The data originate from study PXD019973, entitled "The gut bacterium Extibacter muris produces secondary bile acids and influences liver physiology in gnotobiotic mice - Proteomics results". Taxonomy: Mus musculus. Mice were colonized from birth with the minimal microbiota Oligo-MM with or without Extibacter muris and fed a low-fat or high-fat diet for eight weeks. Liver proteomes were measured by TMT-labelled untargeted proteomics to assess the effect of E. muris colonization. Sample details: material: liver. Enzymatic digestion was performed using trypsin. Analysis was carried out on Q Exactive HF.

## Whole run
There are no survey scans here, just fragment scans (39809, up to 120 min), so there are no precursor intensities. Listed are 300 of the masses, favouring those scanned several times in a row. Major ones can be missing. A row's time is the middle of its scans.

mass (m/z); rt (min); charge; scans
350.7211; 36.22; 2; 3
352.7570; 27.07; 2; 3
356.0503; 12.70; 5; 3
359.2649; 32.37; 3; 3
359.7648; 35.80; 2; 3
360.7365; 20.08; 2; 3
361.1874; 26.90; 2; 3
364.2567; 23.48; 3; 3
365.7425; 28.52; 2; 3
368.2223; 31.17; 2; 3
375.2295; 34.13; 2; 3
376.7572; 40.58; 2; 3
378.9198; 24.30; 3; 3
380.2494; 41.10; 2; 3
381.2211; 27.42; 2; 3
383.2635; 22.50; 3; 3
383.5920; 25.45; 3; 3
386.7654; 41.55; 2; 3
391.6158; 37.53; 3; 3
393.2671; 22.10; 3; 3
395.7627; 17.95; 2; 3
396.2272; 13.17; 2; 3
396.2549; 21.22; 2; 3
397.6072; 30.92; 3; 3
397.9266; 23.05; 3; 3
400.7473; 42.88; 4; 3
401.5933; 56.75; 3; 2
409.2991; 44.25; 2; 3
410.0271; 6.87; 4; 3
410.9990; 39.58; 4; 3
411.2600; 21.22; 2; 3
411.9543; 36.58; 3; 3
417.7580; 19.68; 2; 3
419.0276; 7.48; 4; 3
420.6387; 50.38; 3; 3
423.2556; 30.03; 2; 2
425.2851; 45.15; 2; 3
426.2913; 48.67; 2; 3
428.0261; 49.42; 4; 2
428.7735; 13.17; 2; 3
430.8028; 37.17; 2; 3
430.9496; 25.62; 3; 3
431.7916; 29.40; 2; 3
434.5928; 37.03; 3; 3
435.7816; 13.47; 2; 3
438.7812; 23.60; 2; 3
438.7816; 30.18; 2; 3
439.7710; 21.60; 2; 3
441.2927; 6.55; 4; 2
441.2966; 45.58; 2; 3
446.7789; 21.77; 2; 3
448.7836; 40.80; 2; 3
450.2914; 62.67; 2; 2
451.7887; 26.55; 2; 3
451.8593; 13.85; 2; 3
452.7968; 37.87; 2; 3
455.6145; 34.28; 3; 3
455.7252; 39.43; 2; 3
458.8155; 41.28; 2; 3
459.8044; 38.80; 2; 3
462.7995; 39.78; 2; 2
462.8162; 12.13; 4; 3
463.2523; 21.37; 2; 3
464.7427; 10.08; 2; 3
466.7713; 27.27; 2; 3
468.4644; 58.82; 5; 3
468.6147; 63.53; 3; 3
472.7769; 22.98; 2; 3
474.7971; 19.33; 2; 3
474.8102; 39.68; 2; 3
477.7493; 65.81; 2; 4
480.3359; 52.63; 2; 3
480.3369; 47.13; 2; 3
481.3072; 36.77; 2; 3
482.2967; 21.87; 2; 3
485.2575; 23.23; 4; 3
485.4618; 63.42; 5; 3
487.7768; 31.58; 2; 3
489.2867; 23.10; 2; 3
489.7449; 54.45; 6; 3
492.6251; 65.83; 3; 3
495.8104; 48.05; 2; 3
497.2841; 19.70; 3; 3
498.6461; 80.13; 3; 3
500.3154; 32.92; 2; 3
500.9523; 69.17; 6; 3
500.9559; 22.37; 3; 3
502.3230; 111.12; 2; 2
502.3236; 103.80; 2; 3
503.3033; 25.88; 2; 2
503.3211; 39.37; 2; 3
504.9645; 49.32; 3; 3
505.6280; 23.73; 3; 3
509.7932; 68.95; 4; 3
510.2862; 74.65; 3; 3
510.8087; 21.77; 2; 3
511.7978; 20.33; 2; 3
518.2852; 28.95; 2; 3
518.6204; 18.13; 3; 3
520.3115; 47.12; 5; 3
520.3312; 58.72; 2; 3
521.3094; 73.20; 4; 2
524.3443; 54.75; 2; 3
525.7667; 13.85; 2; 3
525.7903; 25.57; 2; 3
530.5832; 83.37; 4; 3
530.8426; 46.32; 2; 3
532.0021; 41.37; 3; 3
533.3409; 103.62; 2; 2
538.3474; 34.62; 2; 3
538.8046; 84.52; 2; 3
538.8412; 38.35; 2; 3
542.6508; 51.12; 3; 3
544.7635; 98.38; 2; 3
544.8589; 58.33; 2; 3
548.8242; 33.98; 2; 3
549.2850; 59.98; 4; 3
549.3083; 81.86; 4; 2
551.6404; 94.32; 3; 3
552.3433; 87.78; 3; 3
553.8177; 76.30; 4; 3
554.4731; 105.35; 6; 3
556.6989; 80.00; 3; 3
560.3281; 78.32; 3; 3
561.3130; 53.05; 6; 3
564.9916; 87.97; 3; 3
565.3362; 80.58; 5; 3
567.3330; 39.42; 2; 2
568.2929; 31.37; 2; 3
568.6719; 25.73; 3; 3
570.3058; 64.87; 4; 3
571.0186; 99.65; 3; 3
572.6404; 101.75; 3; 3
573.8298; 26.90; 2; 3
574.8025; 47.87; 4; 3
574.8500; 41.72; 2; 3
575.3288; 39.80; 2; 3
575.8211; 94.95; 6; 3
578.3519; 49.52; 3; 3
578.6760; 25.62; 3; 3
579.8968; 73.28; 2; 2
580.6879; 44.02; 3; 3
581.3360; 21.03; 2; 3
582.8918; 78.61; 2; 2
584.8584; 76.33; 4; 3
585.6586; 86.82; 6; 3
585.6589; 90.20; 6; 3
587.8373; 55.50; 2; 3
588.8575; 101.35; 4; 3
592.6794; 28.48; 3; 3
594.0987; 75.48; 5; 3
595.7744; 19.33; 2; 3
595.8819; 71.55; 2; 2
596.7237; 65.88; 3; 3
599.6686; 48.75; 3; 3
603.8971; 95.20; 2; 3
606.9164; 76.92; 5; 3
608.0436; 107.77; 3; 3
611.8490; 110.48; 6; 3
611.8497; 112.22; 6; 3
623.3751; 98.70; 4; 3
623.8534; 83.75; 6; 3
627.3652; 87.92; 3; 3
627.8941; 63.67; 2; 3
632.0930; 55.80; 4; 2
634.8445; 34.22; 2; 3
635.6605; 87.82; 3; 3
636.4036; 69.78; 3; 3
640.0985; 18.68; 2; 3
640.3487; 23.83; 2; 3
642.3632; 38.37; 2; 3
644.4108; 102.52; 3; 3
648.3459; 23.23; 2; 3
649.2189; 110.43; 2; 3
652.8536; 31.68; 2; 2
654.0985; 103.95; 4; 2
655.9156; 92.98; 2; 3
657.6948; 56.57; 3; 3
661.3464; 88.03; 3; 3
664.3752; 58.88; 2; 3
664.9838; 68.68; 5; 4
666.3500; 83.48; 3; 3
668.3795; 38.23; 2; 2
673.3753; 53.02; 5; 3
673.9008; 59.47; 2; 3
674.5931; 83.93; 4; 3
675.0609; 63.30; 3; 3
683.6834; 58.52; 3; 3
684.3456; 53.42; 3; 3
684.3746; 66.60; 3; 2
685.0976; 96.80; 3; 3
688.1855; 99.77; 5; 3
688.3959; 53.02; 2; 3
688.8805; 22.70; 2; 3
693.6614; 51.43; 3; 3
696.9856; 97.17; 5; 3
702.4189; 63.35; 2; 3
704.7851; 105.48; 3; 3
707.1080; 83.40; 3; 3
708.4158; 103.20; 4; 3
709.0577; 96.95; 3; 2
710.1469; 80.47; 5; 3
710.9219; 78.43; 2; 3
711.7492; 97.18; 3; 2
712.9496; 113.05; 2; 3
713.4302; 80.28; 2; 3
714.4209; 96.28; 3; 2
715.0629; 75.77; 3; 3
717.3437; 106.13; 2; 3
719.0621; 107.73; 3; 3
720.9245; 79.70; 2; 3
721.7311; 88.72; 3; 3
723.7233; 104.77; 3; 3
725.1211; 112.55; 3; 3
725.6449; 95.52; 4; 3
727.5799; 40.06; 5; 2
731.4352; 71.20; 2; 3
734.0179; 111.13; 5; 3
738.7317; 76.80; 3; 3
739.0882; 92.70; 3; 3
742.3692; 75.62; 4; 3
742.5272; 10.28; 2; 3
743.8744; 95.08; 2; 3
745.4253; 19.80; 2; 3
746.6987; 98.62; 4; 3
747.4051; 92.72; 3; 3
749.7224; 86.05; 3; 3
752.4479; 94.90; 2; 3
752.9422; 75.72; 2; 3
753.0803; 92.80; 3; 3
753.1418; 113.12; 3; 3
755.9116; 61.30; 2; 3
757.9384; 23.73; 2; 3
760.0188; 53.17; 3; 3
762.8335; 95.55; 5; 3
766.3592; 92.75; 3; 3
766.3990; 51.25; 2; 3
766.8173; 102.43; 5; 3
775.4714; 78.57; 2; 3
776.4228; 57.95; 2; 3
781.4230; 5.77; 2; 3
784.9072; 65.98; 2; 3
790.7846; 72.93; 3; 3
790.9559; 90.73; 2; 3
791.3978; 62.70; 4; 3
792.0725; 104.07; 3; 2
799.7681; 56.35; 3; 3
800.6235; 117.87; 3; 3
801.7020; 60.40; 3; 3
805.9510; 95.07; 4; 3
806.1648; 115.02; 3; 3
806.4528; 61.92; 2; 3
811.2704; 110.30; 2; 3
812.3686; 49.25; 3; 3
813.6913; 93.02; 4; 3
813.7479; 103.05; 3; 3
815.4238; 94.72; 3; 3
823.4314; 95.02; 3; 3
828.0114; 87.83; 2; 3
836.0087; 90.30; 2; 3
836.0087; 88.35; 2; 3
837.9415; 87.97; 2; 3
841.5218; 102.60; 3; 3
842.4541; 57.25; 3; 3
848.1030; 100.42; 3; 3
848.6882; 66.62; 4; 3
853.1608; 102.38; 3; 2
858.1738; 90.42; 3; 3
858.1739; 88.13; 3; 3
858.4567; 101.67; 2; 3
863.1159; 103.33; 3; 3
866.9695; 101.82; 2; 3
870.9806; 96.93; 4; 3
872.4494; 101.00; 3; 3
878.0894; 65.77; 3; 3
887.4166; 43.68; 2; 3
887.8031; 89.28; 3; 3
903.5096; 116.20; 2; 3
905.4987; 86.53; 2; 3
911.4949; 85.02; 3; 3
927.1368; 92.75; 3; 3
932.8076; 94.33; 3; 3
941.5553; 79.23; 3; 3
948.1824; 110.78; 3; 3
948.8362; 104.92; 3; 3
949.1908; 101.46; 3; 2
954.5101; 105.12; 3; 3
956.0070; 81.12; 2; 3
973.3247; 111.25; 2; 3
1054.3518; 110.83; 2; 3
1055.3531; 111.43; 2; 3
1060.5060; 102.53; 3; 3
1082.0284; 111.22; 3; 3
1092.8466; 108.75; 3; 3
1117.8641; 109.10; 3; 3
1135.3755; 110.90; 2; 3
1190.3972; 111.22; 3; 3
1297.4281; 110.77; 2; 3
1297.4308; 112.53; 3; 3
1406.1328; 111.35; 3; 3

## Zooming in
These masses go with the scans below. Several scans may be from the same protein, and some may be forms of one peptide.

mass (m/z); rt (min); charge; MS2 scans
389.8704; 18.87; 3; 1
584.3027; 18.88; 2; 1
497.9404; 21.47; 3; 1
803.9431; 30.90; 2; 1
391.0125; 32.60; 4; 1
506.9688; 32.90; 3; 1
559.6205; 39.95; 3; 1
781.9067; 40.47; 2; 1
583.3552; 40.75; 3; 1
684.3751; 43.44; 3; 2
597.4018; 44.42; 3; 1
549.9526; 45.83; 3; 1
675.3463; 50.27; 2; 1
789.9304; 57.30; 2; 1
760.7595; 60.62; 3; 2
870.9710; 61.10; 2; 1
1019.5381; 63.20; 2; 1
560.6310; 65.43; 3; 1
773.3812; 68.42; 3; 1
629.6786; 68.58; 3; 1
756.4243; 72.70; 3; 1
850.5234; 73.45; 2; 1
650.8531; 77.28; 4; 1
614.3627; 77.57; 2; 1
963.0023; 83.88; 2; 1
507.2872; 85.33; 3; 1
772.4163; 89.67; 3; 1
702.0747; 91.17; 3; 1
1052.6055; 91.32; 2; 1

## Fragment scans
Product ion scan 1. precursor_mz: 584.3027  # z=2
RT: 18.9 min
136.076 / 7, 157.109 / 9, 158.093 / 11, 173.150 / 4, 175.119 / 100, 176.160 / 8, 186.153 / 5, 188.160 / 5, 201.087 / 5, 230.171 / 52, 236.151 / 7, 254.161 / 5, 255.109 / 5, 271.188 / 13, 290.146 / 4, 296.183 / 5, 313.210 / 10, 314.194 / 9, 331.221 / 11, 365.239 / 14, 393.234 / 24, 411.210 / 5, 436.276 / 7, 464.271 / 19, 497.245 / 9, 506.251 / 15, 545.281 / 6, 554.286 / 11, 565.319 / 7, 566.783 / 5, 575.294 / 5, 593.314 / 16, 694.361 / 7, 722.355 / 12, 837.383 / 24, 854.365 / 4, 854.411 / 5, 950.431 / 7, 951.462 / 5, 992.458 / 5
Annotated peaks: {"136.076": "imm Y", "157.109": "y1-H2O", "158.093": "y1-NH3", "175.119": "y1", "201.087": "internal AE", "230.171": "intact tag", "313.210": "y2-H2O", "314.194": "y2-NH3", "331.221": "y2", "365.239": "a1", "393.234": "b1", "436.276": "a2", "464.271": "b2", "497.245": "b6²⁺", "565.319": "a3", "575.294": "y4", "593.314": "b3", "694.361": "a4", "722.355": "b4", "837.383": "b5"}
Proposed peptides:
  (+229.16)-YAEEDRR: very strong, 98%

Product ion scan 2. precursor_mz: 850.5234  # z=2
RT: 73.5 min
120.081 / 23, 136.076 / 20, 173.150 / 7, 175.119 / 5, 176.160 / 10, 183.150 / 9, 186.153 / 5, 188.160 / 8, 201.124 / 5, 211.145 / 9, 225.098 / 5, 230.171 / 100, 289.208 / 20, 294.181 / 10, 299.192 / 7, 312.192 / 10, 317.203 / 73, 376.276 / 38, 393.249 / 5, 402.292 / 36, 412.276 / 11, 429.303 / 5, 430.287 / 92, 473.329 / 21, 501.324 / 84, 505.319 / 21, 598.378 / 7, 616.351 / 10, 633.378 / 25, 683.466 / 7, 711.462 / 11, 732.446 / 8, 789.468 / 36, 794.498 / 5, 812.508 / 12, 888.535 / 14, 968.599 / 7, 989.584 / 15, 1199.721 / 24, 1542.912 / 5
Annotated peaks: {"183.150": "internal PL-CO", "201.124": "internal TV", "211.145": "internal PL", "230.171": "intact tag", "289.208": "a1", "294.181": "internal PLT-H2O", "312.192": "internal PLT", "317.203": "b1", "376.276": "y1", "402.292": "a2", "412.276": "b2-H2O", "430.287": "b2", "473.329": "a3", "501.324": "b3", "505.319": "y2", "598.378": "b4", "616.351": "y3-NH3", "633.378": "y3", "683.466": "a5", "711.462": "b5", "732.446": "y4", "789.468": "y5", "794.498": "b6-H2O", "812.508": "b6", "888.535": "y6", "968.599": "b8", "989.584": "y7", "1199.721": "y9"}
Proposed peptides:
  (+229.16)-SLAPLTVGVQEK(+229.16): very strong, 99%

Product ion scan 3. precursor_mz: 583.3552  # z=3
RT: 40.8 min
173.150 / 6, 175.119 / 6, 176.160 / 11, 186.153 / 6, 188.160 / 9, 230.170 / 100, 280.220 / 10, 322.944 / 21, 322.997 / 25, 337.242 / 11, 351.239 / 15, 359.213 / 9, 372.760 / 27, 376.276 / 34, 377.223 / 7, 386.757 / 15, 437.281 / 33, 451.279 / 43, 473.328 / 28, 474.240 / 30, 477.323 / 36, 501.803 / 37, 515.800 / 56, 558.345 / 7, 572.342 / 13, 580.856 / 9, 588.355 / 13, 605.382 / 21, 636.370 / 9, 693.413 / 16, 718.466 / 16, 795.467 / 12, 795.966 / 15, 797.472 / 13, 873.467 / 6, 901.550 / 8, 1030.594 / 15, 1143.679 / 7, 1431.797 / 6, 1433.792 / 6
Annotated peaks: {"230.170": "intact tag", "351.239": "b2²⁺", "376.276": "y1", "386.757": "b3²⁺", "451.279": "b4²⁺", "477.323": "y2", "515.800": "b5²⁺", "572.342": "b6²⁺", "588.355": "y3-NH3", "605.382": "y3", "636.370": "b7²⁺", "718.466": "y4", "901.550": "b4", "1030.594": "b5", "1143.679": "b6"}
Proposed peptides:
  (+229.16)-K(+229.16)NAEELQTK(+229.16): very strong, 99%

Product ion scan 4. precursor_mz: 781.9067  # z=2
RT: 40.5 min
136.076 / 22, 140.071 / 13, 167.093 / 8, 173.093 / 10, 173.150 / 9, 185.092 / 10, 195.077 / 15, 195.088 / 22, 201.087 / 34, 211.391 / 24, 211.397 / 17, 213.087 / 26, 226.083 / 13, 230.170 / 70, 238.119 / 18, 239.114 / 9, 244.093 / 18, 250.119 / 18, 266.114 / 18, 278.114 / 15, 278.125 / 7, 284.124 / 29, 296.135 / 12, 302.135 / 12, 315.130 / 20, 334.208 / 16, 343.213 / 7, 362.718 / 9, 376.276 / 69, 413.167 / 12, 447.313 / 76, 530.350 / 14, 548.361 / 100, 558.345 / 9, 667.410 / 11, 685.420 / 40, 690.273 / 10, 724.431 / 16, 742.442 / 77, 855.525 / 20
Annotated peaks: {"136.076": "imm Y", "167.093": "internal GH-CO", "173.093": "internal TA", "195.088": "internal GH", "201.087": "internal AE", "213.087": "b2-H2O", "226.083": "internal EN-H2O", "230.170": "intact tag", "239.114": "internal HT", "244.093": "internal EN", "250.119": "internal NY-CO", "278.114": "internal NY", "278.125": "internal GHT-H2O", "284.124": "b3-H2O", "296.135": "internal GHT", "302.135": "b3", "315.130": "internal AEN", "376.276": "y1", "413.167": "b4-H2O", "447.313": "y2", "530.350": "y3-H2O", "548.361": "y3", "667.410": "y4-H2O", "685.420": "y4", "690.273": "b6-H2O", "724.431": "y5-H2O", "742.442": "y5", "855.525": "y6"}
Proposed peptides:
  ETAENYLGHTAK(+229.16): very strong, 99%

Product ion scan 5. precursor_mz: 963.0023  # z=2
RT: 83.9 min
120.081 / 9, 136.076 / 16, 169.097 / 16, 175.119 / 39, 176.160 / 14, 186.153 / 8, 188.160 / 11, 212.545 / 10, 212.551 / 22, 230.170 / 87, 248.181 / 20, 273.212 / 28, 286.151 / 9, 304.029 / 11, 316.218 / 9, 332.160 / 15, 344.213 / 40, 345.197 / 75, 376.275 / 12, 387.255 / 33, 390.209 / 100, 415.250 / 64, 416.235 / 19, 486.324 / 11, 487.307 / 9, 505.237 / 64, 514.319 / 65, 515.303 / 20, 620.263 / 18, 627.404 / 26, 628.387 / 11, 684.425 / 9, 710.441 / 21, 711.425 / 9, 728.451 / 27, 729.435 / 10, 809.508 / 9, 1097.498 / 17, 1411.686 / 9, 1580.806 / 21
Annotated peaks: {"120.081": "imm F", "136.076": "imm Y", "169.097": "internal PA", "175.119": "y1", "230.170": "intact tag", "286.151": "y2-NH3", "316.218": "a1", "332.160": "internal PAY", "344.213": "b1", "387.255": "a2", "390.209": "y3", "415.250": "b2", "486.324": "a3", "505.237": "y4", "514.319": "b3", "620.263": "y5", "627.404": "b4", "710.441": "b5-H2O", "711.425": "b5-NH3", "728.451": "b5", "809.508": "b6-H2O", "1411.686": "y12"}
Proposed peptides:
  (+229.16)-NAVITVPAYFN(+0.98)DSQR: very strong, 98%

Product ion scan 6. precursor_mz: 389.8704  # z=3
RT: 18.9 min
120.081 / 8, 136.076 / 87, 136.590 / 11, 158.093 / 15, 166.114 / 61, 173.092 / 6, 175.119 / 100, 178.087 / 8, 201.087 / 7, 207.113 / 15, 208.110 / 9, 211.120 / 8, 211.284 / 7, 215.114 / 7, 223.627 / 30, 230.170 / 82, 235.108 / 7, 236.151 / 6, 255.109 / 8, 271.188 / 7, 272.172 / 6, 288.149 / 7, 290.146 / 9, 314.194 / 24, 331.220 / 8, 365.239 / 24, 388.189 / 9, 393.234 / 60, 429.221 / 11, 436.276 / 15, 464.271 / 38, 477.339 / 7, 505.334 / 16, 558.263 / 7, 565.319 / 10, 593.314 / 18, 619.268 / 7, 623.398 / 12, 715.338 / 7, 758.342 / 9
Same neutral mass as scan 1, at another charge and at about the same time. Shared peaks include scan 1's b1, b2, b3, y1 and y2.
Annotated peaks: {"136.076": "imm Y", "158.093": "y1-NH3", "166.114": "y2²⁺", "173.092": "internal AE-CO", "175.119": "y1", "201.087": "internal AE", "215.114": "y3-NH3²⁺", "223.627": "y3²⁺", "230.170": "intact tag", "288.149": "y4²⁺", "314.194": "y2-NH3", "331.220": "y2", "365.239": "a1", "388.189": "y6²⁺", "393.234": "b1", "429.221": "y3-NH3", "436.276": "a2", "464.271": "b2", "558.263": "y4-NH3", "565.319": "a3", "593.314": "b3", "758.342": "y6-NH3"}
Proposed peptides:
  (+229.16)-YAEEDRR: very strong, 98%

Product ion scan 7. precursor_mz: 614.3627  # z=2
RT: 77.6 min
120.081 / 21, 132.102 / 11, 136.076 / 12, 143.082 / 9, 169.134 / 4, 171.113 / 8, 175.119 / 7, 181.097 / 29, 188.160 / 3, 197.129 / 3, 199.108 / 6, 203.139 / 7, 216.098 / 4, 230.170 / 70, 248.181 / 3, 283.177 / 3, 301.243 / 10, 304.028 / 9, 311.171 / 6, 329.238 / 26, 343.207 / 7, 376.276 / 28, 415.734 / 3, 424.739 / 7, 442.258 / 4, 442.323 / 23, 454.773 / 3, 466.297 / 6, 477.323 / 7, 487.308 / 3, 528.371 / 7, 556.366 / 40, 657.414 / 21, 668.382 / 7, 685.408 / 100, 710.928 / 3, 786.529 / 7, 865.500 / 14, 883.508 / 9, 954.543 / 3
Annotated peaks: {"132.102": "y1", "143.082": "internal AA", "171.113": "internal PT-CO", "181.097": "internal PT-H2O", "199.108": "internal PT", "203.139": "y2", "230.170": "intact tag", "301.243": "a1", "329.238": "b1", "442.323": "b2", "528.371": "a3", "556.366": "b3", "657.414": "a4", "668.382": "b4-NH3", "685.408": "b4", "865.500": "b6-H2O", "883.508": "b6", "954.543": "b7"}
Proposed peptides:
  (+229.16)-VINEPTAAAL: very strong, 99%

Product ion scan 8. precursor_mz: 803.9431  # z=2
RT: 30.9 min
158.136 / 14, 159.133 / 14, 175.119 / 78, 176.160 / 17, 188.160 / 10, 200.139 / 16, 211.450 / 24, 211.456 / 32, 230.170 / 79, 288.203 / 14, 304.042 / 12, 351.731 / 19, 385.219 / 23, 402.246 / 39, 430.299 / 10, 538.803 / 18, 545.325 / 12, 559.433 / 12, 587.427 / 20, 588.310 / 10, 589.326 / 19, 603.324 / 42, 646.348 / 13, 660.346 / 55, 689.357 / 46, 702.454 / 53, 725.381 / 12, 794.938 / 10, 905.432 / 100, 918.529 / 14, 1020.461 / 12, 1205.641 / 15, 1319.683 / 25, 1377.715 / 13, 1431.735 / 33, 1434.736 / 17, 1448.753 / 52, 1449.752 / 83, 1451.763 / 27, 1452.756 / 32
Annotated peaks: {"175.119": "y1", "230.170": "intact tag", "288.203": "y2", "385.219": "y3-NH3", "402.246": "y3", "538.803": "b6²⁺", "559.433": "a1", "587.427": "b1", "588.310": "y5", "603.324": "b7²⁺", "660.346": "b8²⁺", "689.357": "y6", "702.454": "b2", "794.938": "prec-H2O²⁺", "905.432": "y8", "918.529": "b4", "1020.461": "y9", "1205.641": "b7", "1319.683": "b8"}
Proposed peptides:
  (+229.16)-K(+229.16)DSETGENIR: very strong, 99%

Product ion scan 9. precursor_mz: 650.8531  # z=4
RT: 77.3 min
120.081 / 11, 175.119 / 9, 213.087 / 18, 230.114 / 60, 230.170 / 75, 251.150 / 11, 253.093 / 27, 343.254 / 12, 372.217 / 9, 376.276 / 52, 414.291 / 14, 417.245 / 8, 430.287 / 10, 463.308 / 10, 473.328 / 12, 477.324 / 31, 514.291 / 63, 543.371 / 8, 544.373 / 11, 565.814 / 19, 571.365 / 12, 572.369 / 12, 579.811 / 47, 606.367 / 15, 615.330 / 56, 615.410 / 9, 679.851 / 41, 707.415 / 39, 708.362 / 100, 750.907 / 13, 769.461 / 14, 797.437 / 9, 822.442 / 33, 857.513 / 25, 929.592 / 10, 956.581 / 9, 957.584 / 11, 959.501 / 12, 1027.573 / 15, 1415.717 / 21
Annotated peaks: {"230.170": "intact tag", "251.150": "internal IH", "253.093": "internal HD", "372.217": "b4²⁺", "376.276": "y1", "477.324": "y2", "514.291": "b7²⁺", "579.811": "b8²⁺", "606.367": "y3", "615.330": "b9²⁺", "679.851": "b10²⁺", "707.415": "y4", "708.362": "b11²⁺", "797.437": "b5-NH3", "822.442": "y5", "959.501": "y6", "1027.573": "b7", "1415.717": "b11"}
Proposed peptides:
  (+229.16)-ERVEAVNMAEGIIHDTETK(+229.16): strong, 90%

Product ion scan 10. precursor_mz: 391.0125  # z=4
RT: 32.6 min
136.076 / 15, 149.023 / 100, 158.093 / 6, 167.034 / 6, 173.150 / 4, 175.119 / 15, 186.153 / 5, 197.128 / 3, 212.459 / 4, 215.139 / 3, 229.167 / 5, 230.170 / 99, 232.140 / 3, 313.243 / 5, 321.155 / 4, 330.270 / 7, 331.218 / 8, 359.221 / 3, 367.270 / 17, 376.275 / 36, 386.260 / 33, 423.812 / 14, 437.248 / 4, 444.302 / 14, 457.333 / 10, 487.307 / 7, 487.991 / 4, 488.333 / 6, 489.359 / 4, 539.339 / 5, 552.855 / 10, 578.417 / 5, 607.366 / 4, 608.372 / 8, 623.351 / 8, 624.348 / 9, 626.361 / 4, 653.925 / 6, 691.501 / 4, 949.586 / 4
Annotated peaks: {"230.170": "intact tag", "367.270": "y2²⁺", "376.275": "y1", "423.812": "y3²⁺", "457.333": "b2", "487.991": "y6³⁺", "488.333": "y4²⁺", "552.855": "y5²⁺"}
Proposed peptides:
  VK(+229.16)EEIK(+229.16)K(+229.16): very strong, 99%

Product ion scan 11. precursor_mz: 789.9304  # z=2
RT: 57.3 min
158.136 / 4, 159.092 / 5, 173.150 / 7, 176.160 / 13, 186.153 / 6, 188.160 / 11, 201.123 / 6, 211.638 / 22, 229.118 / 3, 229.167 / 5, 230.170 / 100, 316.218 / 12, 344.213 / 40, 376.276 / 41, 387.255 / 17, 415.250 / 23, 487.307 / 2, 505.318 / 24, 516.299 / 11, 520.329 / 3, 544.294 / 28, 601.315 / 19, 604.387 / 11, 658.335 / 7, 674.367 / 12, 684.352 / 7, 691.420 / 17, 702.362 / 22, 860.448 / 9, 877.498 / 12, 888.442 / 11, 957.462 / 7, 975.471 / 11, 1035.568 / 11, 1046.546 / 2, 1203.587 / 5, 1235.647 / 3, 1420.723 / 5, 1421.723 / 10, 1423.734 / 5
Annotated peaks: {"159.092": "imm W", "201.123": "internal VE-CO", "229.118": "internal VE", "230.170": "intact tag", "316.218": "a1", "344.213": "b1", "376.276": "y1", "387.255": "a2", "415.250": "b2", "487.307": "y2-H2O", "505.318": "y2", "516.299": "a3", "544.294": "b3", "601.315": "b4", "604.387": "y3", "674.367": "a5", "684.352": "b5-H2O", "691.420": "y4", "702.362": "b5", "860.448": "a6", "877.498": "y5", "888.442": "b6", "957.462": "b7-H2O", "975.471": "b7", "1035.568": "y7", "1203.587": "b9", "1235.647": "y9"}
Proposed peptides:
  (+229.16)-NAEGTWSVEK(+229.16): very strong, 99%

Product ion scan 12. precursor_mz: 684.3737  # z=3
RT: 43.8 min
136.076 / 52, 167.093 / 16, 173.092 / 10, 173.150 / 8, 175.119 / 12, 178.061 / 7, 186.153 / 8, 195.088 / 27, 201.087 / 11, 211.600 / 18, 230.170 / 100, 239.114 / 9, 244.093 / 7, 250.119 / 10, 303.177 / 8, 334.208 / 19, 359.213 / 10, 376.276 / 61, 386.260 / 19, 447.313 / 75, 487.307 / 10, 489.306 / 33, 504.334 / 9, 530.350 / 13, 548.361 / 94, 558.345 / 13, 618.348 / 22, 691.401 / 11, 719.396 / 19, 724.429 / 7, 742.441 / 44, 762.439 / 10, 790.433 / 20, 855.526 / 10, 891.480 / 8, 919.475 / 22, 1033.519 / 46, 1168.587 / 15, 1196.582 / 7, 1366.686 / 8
Relative to scan 4, the neutral mass is about 488.30 Da heavier. The peaks in common include that scan's y1, y2, y3, y5 and y6. Shifted by that mass: that scan's b3 to 790.433 (b5 here).
Annotated peaks: {"136.076": "imm Y", "167.093": "internal GH-CO", "173.092": "internal TA", "195.088": "internal GH", "201.087": "internal AE", "230.170": "intact tag", "239.114": "internal HT", "244.093": "internal EN", "334.208": "y4-H2O²⁺", "376.276": "y1", "447.313": "y2", "487.307": "internal K(+229.16)E", "489.306": "b2", "530.350": "y3-H2O", "548.361": "y3", "618.348": "b3", "691.401": "a4", "719.396": "b4", "724.429": "y5-H2O", "742.441": "y5", "762.439": "a5", "790.433": "b5", "855.526": "y6", "891.480": "a6", "919.475": "b6", "1033.519": "b7", "1168.587": "a8", "1196.582": "b8", "1366.686": "b10"}
Proposed peptides:
  MK(+229.16)ETAENYLGHTAK(+229.16): very strong, 99%

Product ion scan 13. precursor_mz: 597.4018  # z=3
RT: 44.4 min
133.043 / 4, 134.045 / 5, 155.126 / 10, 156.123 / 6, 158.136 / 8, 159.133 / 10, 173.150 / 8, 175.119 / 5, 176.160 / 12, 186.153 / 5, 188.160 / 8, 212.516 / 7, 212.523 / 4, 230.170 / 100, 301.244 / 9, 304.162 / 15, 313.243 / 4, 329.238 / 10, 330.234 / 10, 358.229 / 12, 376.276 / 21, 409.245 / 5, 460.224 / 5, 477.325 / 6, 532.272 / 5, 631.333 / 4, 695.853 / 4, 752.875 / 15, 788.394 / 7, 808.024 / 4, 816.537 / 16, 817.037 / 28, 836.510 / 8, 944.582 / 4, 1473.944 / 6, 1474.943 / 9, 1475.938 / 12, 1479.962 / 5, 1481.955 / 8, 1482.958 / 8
Annotated peaks: {"230.170": "intact tag", "301.244": "a1", "329.238": "b1", "376.276": "y1", "944.582": "b4"}
Proposed peptides:
  (+229.16)-VK(+229.16)EEIK(+229.16)K(+229.16): strong, 90%

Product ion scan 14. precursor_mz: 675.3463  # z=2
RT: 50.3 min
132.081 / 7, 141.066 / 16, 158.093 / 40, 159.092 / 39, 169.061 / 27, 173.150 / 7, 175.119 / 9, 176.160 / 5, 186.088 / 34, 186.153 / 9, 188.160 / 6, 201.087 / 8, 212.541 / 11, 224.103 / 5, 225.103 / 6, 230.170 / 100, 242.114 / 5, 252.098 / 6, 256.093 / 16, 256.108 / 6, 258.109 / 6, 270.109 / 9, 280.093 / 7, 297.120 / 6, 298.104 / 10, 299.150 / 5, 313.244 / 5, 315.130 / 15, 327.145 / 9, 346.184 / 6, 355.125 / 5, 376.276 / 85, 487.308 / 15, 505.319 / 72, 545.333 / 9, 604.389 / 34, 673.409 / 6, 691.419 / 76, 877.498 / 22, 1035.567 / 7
Relative to scan 11, this peptide measures about 229.17 Da lighter. The peaks in common include scan 11's y1, y2, y3, y4, y5 and y7. Moved by the same mass: scan 11's b2 to 186.088, b3 to 315.130.
Annotated peaks: {"158.093": "a2", "159.092": "imm W", "169.061": "b2-NH3", "186.088": "b2", "201.087": "internal AE", "230.170": "intact tag", "258.109": "internal AEG", "297.120": "b3-H2O", "298.104": "b3-NH3", "315.130": "b3", "355.125": "b4-NH3", "376.276": "y1", "487.308": "y2-H2O", "505.319": "y2", "604.389": "y3", "673.409": "y4-H2O", "691.419": "y4", "877.498": "y5", "1035.567": "y7"}
Proposed peptides:
  NAEGTWSVEK(+229.16): very strong, 99%

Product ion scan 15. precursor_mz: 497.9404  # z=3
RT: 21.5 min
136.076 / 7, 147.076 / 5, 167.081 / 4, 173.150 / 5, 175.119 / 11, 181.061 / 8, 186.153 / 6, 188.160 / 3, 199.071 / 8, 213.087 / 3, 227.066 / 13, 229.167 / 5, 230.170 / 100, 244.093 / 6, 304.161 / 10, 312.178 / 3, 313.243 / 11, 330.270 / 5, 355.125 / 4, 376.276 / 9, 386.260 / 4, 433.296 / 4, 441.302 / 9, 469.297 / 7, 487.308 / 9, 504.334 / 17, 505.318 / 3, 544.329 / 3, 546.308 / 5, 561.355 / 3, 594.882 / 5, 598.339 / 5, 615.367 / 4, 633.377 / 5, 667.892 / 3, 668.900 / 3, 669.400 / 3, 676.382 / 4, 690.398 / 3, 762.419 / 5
Annotated peaks: {"147.076": "y1", "227.066": "b2-H2O", "230.170": "intact tag", "355.125": "b3-H2O", "487.308": "y2-NH3", "504.334": "y2", "615.367": "y3-H2O", "633.377": "y3", "762.419": "y4"}
Proposed peptides:
  EDQK(+229.16)EEK(+229.16)Q: very strong, 99%

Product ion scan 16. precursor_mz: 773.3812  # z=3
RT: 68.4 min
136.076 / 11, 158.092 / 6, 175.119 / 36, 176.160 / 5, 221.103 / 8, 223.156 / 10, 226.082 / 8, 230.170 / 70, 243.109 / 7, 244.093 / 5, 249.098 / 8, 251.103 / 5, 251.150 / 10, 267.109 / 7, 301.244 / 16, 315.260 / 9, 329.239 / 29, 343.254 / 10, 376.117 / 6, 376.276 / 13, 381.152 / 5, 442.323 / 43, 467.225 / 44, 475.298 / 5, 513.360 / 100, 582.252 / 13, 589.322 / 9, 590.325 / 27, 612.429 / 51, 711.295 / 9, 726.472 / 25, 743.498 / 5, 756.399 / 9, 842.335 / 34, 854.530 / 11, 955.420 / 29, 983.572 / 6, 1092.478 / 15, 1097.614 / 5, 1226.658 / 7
Annotated peaks: {"136.076": "imm Y", "158.092": "y1-NH3", "175.119": "y1", "223.156": "internal HL-CO", "226.082": "internal EN-H2O", "230.170": "intact tag", "243.109": "internal NQ", "244.093": "internal EN", "249.098": "internal EH-H2O", "251.150": "internal HL", "267.109": "internal EH", "301.244": "a1", "329.239": "b1", "376.117": "internal MED", "381.152": "internal NEH", "442.323": "b2", "467.225": "y3", "513.360": "b3", "582.252": "y4", "612.429": "b4", "711.295": "y5", "726.472": "b5", "842.335": "y6", "854.530": "b6", "955.420": "y7", "983.572": "b7", "1092.478": "y8", "1097.614": "b8", "1226.658": "b9"}
Proposed peptides:
  (+229.16)-VLAVNQENEHLMEDYER: very strong, 99%

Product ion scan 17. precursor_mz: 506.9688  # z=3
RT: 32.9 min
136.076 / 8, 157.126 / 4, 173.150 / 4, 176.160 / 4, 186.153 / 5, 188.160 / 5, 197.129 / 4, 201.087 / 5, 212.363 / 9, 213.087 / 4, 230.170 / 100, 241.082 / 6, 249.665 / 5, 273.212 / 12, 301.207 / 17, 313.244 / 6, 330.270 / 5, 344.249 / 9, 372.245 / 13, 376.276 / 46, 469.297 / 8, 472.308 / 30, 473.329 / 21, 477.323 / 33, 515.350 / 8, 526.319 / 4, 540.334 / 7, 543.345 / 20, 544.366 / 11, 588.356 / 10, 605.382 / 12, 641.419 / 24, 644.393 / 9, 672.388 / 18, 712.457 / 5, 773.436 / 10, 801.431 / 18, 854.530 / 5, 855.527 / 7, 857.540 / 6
Relative to scan 3, this peptide measures about 229.16 Da lighter. The peaks in common include that scan's y1, y2 and y3. Moved by the same mass: that scan's b4 to 672.388, b5 to 801.431.
Annotated peaks: {"230.170": "intact tag", "330.270": "a1", "376.276": "y1", "472.308": "b2", "477.323": "y2", "515.350": "a3", "526.319": "b3-NH3", "543.345": "b3", "588.356": "y3-NH3", "605.382": "y3", "644.393": "a4", "672.388": "b4", "773.436": "a5", "801.431": "b5"}
Proposed peptides:
  K(+229.16)NAEELQTK(+229.16): strong, 95%

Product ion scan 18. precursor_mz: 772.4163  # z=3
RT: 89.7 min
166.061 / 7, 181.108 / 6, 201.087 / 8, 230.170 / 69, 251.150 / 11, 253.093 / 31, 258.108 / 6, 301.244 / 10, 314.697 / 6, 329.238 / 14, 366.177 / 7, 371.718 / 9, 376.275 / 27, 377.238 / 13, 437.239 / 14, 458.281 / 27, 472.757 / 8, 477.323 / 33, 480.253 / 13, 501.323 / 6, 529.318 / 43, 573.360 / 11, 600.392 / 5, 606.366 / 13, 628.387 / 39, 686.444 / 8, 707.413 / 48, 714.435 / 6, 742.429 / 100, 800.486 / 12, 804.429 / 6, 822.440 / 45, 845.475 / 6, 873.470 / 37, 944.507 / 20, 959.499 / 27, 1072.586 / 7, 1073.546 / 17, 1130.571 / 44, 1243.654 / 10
Relative to scan 9, this peptide measures about 285.16 Da lighter. The peaks in common include scan 9's y1, y2, y3, y4, y5 and y6. Moved by the same mass: scan 9's b7 to 742.429 (b5 here), b11 to 1130.571 (b9 here).
Annotated peaks: {"201.087": "internal EA", "230.170": "intact tag", "251.150": "internal IH", "253.093": "internal HD", "258.108": "internal AEG", "301.244": "a1", "329.238": "b1", "366.177": "internal IHD", "376.275": "y1", "458.281": "b2", "477.323": "y2", "480.253": "y6²⁺", "501.323": "a3", "529.318": "b3", "600.392": "a4", "606.366": "y3", "628.387": "b4", "707.413": "y4", "714.435": "a5", "742.429": "b5", "804.429": "y5-H2O", "822.440": "y5", "845.475": "a6", "873.470": "b6", "944.507": "b7", "959.499": "y6", "1072.586": "y7", "1073.546": "b8", "1130.571": "b9", "1243.654": "b10"}
Proposed peptides:
  (+229.16)-VEAVNMAEGIIHDTETK(+229.16): very strong, 99%

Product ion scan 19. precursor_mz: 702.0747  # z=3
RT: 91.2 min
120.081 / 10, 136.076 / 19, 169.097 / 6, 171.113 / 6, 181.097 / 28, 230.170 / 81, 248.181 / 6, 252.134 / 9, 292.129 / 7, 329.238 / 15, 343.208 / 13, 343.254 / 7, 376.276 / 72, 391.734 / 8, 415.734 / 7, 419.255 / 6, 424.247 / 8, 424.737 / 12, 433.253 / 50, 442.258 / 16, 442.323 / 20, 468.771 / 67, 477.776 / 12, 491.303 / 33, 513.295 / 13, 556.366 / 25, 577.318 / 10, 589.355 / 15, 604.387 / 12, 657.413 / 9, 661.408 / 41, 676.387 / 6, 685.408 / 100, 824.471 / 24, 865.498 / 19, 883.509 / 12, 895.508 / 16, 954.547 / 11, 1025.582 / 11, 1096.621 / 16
Compared with scan 7, this peptide measures about 876.49 Da heavier. Shared peaks include that scan's b1, b2, b3, b4, b6 and b7.
Annotated peaks: {"136.076": "imm Y", "171.113": "internal GL", "230.170": "intact tag", "292.129": "internal AYG", "329.238": "b1", "376.276": "y1", "442.323": "b2", "491.303": "y2", "556.366": "b3", "604.387": "y3", "657.413": "a4", "661.408": "y4", "685.408": "b4", "824.471": "y5", "865.498": "b6-H2O", "883.509": "b6", "895.508": "y6", "954.547": "b7", "1025.582": "b8", "1096.621": "b9"}
Proposed peptides:
  (+229.16)-VINEPTAAALAYGLDK(+229.16): very strong, 99%

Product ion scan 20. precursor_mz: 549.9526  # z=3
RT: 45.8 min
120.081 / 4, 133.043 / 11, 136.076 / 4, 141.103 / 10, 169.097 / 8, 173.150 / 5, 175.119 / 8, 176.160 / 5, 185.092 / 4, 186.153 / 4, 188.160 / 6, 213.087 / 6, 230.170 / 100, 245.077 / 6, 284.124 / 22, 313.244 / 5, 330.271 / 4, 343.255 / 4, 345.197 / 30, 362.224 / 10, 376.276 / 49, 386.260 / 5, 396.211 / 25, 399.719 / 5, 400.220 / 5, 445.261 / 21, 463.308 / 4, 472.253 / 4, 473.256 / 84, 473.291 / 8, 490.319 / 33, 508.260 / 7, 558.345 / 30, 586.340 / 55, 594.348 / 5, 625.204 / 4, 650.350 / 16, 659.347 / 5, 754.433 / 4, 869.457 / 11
Annotated peaks: {"133.043": "imm C(cam)", "141.103": "internal PA-CO", "169.097": "internal PA", "230.170": "intact tag", "245.077": "internal DE", "284.124": "internal PAD", "345.197": "b1", "376.276": "y1", "445.261": "a2", "473.256": "b2", "473.291": "y2-NH3", "490.319": "y2", "558.345": "a3", "586.340": "b3", "650.350": "y3", "754.433": "b5", "869.457": "b6"}
Proposed peptides:
  (+229.16)-DQLPADEC(+57.02)NK(+229.16): very strong, 99%

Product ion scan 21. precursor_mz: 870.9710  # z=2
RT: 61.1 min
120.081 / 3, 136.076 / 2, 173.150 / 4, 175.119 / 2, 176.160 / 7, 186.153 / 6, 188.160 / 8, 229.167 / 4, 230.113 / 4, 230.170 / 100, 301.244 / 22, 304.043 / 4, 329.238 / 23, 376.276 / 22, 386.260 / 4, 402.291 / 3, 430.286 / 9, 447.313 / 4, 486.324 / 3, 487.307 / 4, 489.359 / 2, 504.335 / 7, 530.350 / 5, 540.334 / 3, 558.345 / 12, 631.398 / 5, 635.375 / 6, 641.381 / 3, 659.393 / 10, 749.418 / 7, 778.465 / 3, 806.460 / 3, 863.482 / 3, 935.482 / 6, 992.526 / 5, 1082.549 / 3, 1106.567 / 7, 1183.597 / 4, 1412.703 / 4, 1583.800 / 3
Annotated peaks: {"120.081": "imm F", "230.113": "internal TQ", "230.170": "intact tag", "301.244": "a1", "329.238": "b1", "376.276": "y1", "402.291": "a2", "430.286": "b2", "486.324": "y2-H2O", "487.307": "y2-NH3", "504.335": "y2", "530.350": "a3", "540.334": "b3-H2O", "558.345": "b3", "631.398": "a4", "635.375": "y3", "641.381": "b4-H2O", "659.393": "b4", "749.418": "y4", "778.465": "a5", "806.460": "b5", "863.482": "b6", "935.482": "y6", "992.526": "b7", "1082.549": "y7", "1106.567": "b8", "1183.597": "y8", "1412.703": "y10"}
Proposed peptides:
  (+229.16)-VTQTFGENMQK(+229.16): very strong, 99%

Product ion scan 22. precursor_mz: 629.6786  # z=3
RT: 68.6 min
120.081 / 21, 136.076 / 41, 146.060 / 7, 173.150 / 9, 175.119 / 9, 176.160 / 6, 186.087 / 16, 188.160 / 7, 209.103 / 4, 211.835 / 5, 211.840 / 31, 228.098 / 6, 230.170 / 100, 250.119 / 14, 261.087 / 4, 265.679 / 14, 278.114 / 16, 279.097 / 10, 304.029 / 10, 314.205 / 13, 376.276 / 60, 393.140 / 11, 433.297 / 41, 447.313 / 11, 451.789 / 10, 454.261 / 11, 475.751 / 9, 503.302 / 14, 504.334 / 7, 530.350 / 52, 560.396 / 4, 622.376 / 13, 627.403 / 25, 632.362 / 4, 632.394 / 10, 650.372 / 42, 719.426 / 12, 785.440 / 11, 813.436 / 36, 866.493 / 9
Annotated peaks: {"120.081": "imm F", "136.076": "imm Y", "230.170": "intact tag", "376.276": "y1", "475.751": "b6²⁺", "503.302": "b3", "504.334": "y2", "622.376": "a4", "632.362": "b4-H2O", "632.394": "y4", "650.372": "b4", "719.426": "y5", "785.440": "a5", "813.436": "b5", "866.493": "y6"}
Proposed peptides:
  (+229.16)-VSSFYHAFSGAQK(+229.16): very strong, 99%

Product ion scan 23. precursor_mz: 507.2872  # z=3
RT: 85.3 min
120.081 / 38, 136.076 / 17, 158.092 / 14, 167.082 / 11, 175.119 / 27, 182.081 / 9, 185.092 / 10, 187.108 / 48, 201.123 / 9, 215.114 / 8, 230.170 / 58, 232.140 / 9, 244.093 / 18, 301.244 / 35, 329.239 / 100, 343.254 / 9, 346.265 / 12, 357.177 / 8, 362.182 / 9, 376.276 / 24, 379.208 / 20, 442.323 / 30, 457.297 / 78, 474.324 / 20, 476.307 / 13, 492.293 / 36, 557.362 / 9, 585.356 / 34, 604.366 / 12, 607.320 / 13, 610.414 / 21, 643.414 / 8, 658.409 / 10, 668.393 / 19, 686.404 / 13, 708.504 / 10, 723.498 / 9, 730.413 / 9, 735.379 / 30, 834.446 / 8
Annotated peaks: {"120.081": "imm F", "158.092": "y1-NH3", "175.119": "y1", "201.123": "internal TV", "215.114": "y2-NH3", "230.170": "intact tag", "232.140": "y2", "244.093": "internal QD", "301.244": "a1", "329.239": "b1", "357.177": "internal QDL", "362.182": "y3-NH3", "379.208": "y3", "457.297": "b2", "492.293": "y4", "557.362": "a3", "585.356": "b3", "607.320": "y5", "658.409": "a4", "668.393": "b4-H2O", "686.404": "b4", "735.379": "y6", "834.446": "y7"}
Proposed peptides:
  (+229.16)-VQQTVQDLFGR: very strong, 99%

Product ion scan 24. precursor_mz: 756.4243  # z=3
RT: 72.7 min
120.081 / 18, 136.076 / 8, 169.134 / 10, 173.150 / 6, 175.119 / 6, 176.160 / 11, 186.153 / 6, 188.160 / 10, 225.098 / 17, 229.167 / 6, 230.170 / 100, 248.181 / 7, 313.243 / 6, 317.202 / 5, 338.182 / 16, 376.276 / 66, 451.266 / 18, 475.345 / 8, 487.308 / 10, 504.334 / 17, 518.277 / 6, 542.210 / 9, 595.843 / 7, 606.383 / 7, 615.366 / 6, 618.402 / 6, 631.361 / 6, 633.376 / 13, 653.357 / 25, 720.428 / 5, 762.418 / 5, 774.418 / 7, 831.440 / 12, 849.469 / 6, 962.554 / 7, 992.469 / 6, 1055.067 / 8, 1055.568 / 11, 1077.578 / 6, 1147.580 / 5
Annotated peaks: {"230.170": "intact tag", "317.202": "b1", "376.276": "y1", "475.345": "y2", "518.277": "b4", "595.843": "b8²⁺", "606.383": "y3", "631.361": "b5", "653.357": "b9²⁺", "720.428": "y4", "774.418": "b11²⁺", "831.440": "b12²⁺", "849.469": "y5", "962.554": "y6", "1077.578": "y7"}
Proposed peptides:
  (+229.16)-SSGGLSK(+229.16)DDIENMVK(+229.16): very strong, 99%

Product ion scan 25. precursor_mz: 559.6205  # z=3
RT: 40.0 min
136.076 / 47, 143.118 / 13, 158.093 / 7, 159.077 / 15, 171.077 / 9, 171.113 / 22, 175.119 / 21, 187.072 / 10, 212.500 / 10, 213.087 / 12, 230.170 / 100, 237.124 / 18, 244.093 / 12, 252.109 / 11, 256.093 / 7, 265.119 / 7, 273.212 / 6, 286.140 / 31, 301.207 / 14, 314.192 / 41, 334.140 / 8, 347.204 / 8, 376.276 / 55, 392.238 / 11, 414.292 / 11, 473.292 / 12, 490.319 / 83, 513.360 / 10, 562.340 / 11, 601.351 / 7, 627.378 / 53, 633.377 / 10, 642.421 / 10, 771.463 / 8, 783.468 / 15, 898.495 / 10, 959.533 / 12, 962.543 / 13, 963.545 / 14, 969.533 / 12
Annotated peaks: {"136.076": "imm Y", "143.118": "a2", "159.077": "internal AS", "171.113": "b2", "187.072": "internal DA", "230.170": "intact tag", "237.124": "internal TY-CO", "244.093": "internal GDA", "252.109": "internal HN", "265.119": "internal TY", "286.140": "b3", "314.192": "y3²⁺", "376.276": "y1", "392.238": "y5²⁺", "473.292": "y2-NH3", "490.319": "y2", "627.378": "y3", "783.468": "y5", "898.495": "y6", "969.533": "y7"}
Proposed peptides:
  LGDASTYADGVHNK(+229.16): very strong, 99%

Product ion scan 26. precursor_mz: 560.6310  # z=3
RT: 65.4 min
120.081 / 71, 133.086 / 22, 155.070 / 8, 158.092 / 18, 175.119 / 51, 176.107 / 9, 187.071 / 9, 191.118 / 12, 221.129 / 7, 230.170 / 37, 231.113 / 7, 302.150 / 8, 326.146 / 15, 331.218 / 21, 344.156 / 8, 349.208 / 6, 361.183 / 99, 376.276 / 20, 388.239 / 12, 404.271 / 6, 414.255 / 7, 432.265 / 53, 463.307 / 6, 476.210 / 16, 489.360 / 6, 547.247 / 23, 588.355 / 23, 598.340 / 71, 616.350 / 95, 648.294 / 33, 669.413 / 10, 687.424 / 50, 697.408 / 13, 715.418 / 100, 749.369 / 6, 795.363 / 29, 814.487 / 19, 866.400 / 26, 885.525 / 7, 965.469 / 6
Annotated peaks: {"120.081": "imm F", "158.092": "y1-NH3", "175.119": "y1", "187.071": "internal AD", "230.170": "intact tag", "331.218": "b1", "344.156": "y3-NH3", "361.183": "y3", "404.271": "a2", "414.255": "b2-H2O", "432.265": "b2", "476.210": "y4", "547.247": "y5", "588.355": "a4", "598.340": "b4-H2O", "616.350": "b4", "648.294": "y6", "687.424": "a5", "697.408": "b5-H2O", "715.418": "b5", "795.363": "y7", "814.487": "b6", "866.400": "y8", "885.525": "b7", "965.469": "y9"}
Proposed peptides:
  (+229.16)-TTPSVVAFTADGER: very strong, 99%

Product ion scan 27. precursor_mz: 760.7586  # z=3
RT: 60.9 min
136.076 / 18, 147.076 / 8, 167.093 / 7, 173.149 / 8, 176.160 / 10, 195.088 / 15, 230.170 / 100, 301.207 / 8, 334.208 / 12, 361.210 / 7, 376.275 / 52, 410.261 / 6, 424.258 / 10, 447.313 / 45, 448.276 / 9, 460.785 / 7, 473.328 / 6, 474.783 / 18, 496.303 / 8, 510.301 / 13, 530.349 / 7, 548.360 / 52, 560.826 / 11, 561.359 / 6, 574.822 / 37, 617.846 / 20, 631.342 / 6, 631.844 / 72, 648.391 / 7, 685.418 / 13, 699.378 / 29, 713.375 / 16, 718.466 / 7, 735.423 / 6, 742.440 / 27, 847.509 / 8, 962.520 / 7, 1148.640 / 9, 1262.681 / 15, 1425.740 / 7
Compared with scan 12, this peptide measures about 229.15 Da heavier. Recurring here: scan 12's y1, y2, y3 and y5. Moved by the same mass: scan 12's b2 to 718.466, b3 to 847.509, b6 to 1148.640, b7 to 1262.681, b8 to 1425.740.
Annotated peaks: {"136.076": "imm Y", "167.093": "internal GH-CO", "195.088": "internal GH", "230.170": "intact tag", "334.208": "y4-H2O²⁺", "361.210": "b1", "376.275": "y1", "424.258": "b3²⁺", "447.313": "y2", "474.783": "b4²⁺", "510.301": "b5²⁺", "530.349": "y3-H2O", "548.360": "y3", "574.822": "b6²⁺", "631.342": "y9²⁺", "631.844": "b7²⁺", "685.418": "y4", "713.375": "b8²⁺", "718.466": "b2", "742.440": "y5", "847.509": "b3", "1148.640": "b6", "1262.681": "b7", "1425.740": "b8"}
Proposed peptides:
  (+229.16)-MK(+229.16)ETAENYLGHTAK(+229.16): very strong, 99%

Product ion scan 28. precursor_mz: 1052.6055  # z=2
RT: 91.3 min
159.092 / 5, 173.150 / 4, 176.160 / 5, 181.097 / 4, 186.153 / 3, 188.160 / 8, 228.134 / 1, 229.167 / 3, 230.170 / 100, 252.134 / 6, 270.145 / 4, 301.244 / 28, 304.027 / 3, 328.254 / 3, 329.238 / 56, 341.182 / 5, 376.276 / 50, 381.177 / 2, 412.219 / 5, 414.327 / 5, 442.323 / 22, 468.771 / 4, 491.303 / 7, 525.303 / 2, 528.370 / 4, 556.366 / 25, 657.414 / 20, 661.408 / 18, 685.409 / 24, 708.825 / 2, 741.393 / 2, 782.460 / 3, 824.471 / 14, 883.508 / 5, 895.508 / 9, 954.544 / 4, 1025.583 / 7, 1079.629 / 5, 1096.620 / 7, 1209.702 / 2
The same neutral mass as scan 19, in a different charge state and at about the same time. The peaks in common include that scan's b7, b8, b9, y1, y2, y4, y5 and y6.
Annotated peaks: {"228.134": "internal IN", "230.170": "intact tag", "252.134": "internal PTA-H2O", "270.145": "internal PTA", "301.244": "a1", "329.238": "b1", "341.182": "internal PTAA", "376.276": "y1", "412.219": "internal PTAAA", "414.327": "a2", "442.323": "b2", "491.303": "y2", "525.303": "internal PTAAAL", "528.370": "a3", "556.366": "b3", "657.414": "a4", "661.408": "y4", "685.409": "b4", "782.460": "b5", "824.471": "y5", "883.508": "b6", "895.508": "y6", "954.544": "b7", "1025.583": "b8", "1079.629": "y8", "1096.620": "b9", "1209.702": "b10"}
Proposed peptides:
  (+229.16)-VINEPTAAALAYGLDK(+229.16): very strong, 99%

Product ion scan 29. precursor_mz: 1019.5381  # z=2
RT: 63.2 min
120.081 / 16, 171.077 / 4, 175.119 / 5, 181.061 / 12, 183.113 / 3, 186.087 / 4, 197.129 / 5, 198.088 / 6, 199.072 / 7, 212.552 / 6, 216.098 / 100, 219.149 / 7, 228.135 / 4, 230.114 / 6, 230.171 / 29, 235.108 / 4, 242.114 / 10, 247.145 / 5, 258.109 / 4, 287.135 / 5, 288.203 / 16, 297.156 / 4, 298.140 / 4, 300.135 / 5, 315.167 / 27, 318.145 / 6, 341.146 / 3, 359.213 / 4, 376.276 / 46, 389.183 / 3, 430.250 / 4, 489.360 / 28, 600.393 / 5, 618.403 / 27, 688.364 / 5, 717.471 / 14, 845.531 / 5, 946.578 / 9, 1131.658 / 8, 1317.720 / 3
Annotated peaks: {"120.081": "imm F", "186.087": "internal GQ", "198.088": "b2-H2O", "199.072": "b2-NH3", "216.098": "b2", "219.149": "internal VF-CO", "228.135": "internal QV", "230.114": "internal QT", "230.171": "intact tag", "235.108": "internal FS", "247.145": "internal VF", "258.109": "internal AAD", "287.135": "internal GQT", "297.156": "b3-H2O", "298.140": "b3-NH3", "315.167": "b3", "376.276": "y1", "489.360": "y2", "600.393": "y3-H2O", "618.403": "y3", "717.471": "y4", "845.531": "y5", "946.578": "y6", "1131.658": "y8", "1317.720": "y10"}
Proposed peptides:
  SQVFSTAADGQTQVEIK(+229.16): very strong, 99%

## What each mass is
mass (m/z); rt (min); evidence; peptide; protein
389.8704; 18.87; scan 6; (+229.16)-YAEEDRR; Hspa9
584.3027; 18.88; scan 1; (+229.16)-YAEEDRR; Hspa9
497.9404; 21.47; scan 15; EDQK(+229.16)EEK(+229.16)Q; Hspa9
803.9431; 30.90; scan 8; (+229.16)-K(+229.16)DSETGENIR; Hspa9
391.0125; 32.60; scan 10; VK(+229.16)EEIK(+229.16)K(+229.16); Apoa4
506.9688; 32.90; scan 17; K(+229.16)NAEELQTK(+229.16); Apoa4
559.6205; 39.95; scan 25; LGDASTYADGVHNK(+229.16); Apoa4
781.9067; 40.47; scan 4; ETAENYLGHTAK(+229.16); Hspa9
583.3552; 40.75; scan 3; (+229.16)-K(+229.16)NAEELQTK(+229.16); Apoa4
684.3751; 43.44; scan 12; MK(+229.16)ETAENYLGHTAK(+229.16); Hspa9
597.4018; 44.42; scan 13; (+229.16)-VK(+229.16)EEIK(+229.16)K(+229.16); Apoa4
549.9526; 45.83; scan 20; (+229.16)-DQLPADEC(+57.02)NK(+229.16); Hspa9
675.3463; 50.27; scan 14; NAEGTWSVEK(+229.16); Selenbp1
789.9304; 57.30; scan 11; (+229.16)-NAEGTWSVEK(+229.16); Selenbp1
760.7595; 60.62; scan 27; (+229.16)-MK(+229.16)ETAENYLGHTAK(+229.16); Hspa9
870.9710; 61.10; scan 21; (+229.16)-VTQTFGENMQK(+229.16); Apoa4
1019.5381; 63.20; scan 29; SQVFSTAADGQTQVEIK(+229.16); Hspa9
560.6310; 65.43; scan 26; (+229.16)-TTPSVVAFTADGER; Hspa9
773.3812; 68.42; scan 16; (+229.16)-VLAVNQENEHLMEDYER; Actn4
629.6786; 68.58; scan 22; (+229.16)-VSSFYHAFSGAQK(+229.16); Actn4 (or a close relative)
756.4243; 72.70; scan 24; (+229.16)-SSGGLSK(+229.16)DDIENMVK(+229.16); Hspa9
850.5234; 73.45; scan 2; (+229.16)-SLAPLTVGVQEK(+229.16); Apoa4
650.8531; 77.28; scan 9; (+229.16)-ERVEAVNMAEGIIHDTETK(+229.16); Hspa9
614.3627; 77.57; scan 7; (+229.16)-VINEPTAAAL; Hspa9
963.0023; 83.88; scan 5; (+229.16)-NAVITVPAYFN(+0.98)DSQR; Hspa9 (or a close relative)
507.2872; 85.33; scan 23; (+229.16)-VQQTVQDLFGR; Hspa9
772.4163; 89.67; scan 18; (+229.16)-VEAVNMAEGIIHDTETK(+229.16); Hspa9
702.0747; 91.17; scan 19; (+229.16)-VINEPTAAALAYGLDK(+229.16); Hspa9
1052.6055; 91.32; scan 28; (+229.16)-VINEPTAAALAYGLDK(+229.16); Hspa9

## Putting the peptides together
- Scans 1, 4, 5, 6, 7, 8, 9, 12, 15, 18, 19, 20, 23, 24, 26, 27, 28 and 29: 15 peptides of Stress-70 protein, mitochondrial (Hspa9, P38647). These scans cover residues 86-99, 174-202, 219-234, 395-405, 469-485, 549-563, 568-574, 577-595, 601-610, 625-634 and 672-679 of its 679 residues. 1 of the peptides could also come from a close relative.
- Scans 2, 3, 10, 13, 17, 21 and 25: 5 peptides of Apolipoprotein A-IV (Apoa4, P06728). These scans cover residues 66-79, 98-104, 120-130, 222-233 and 247-255 of its 395 residues.
- Scans 16 and 22: 2 peptides of Alpha-actinin-4 (Actn4, P57780). These scans cover residues 262-274 and 285-301 of its 912 residues. 1 of the peptides could also come from a close relative.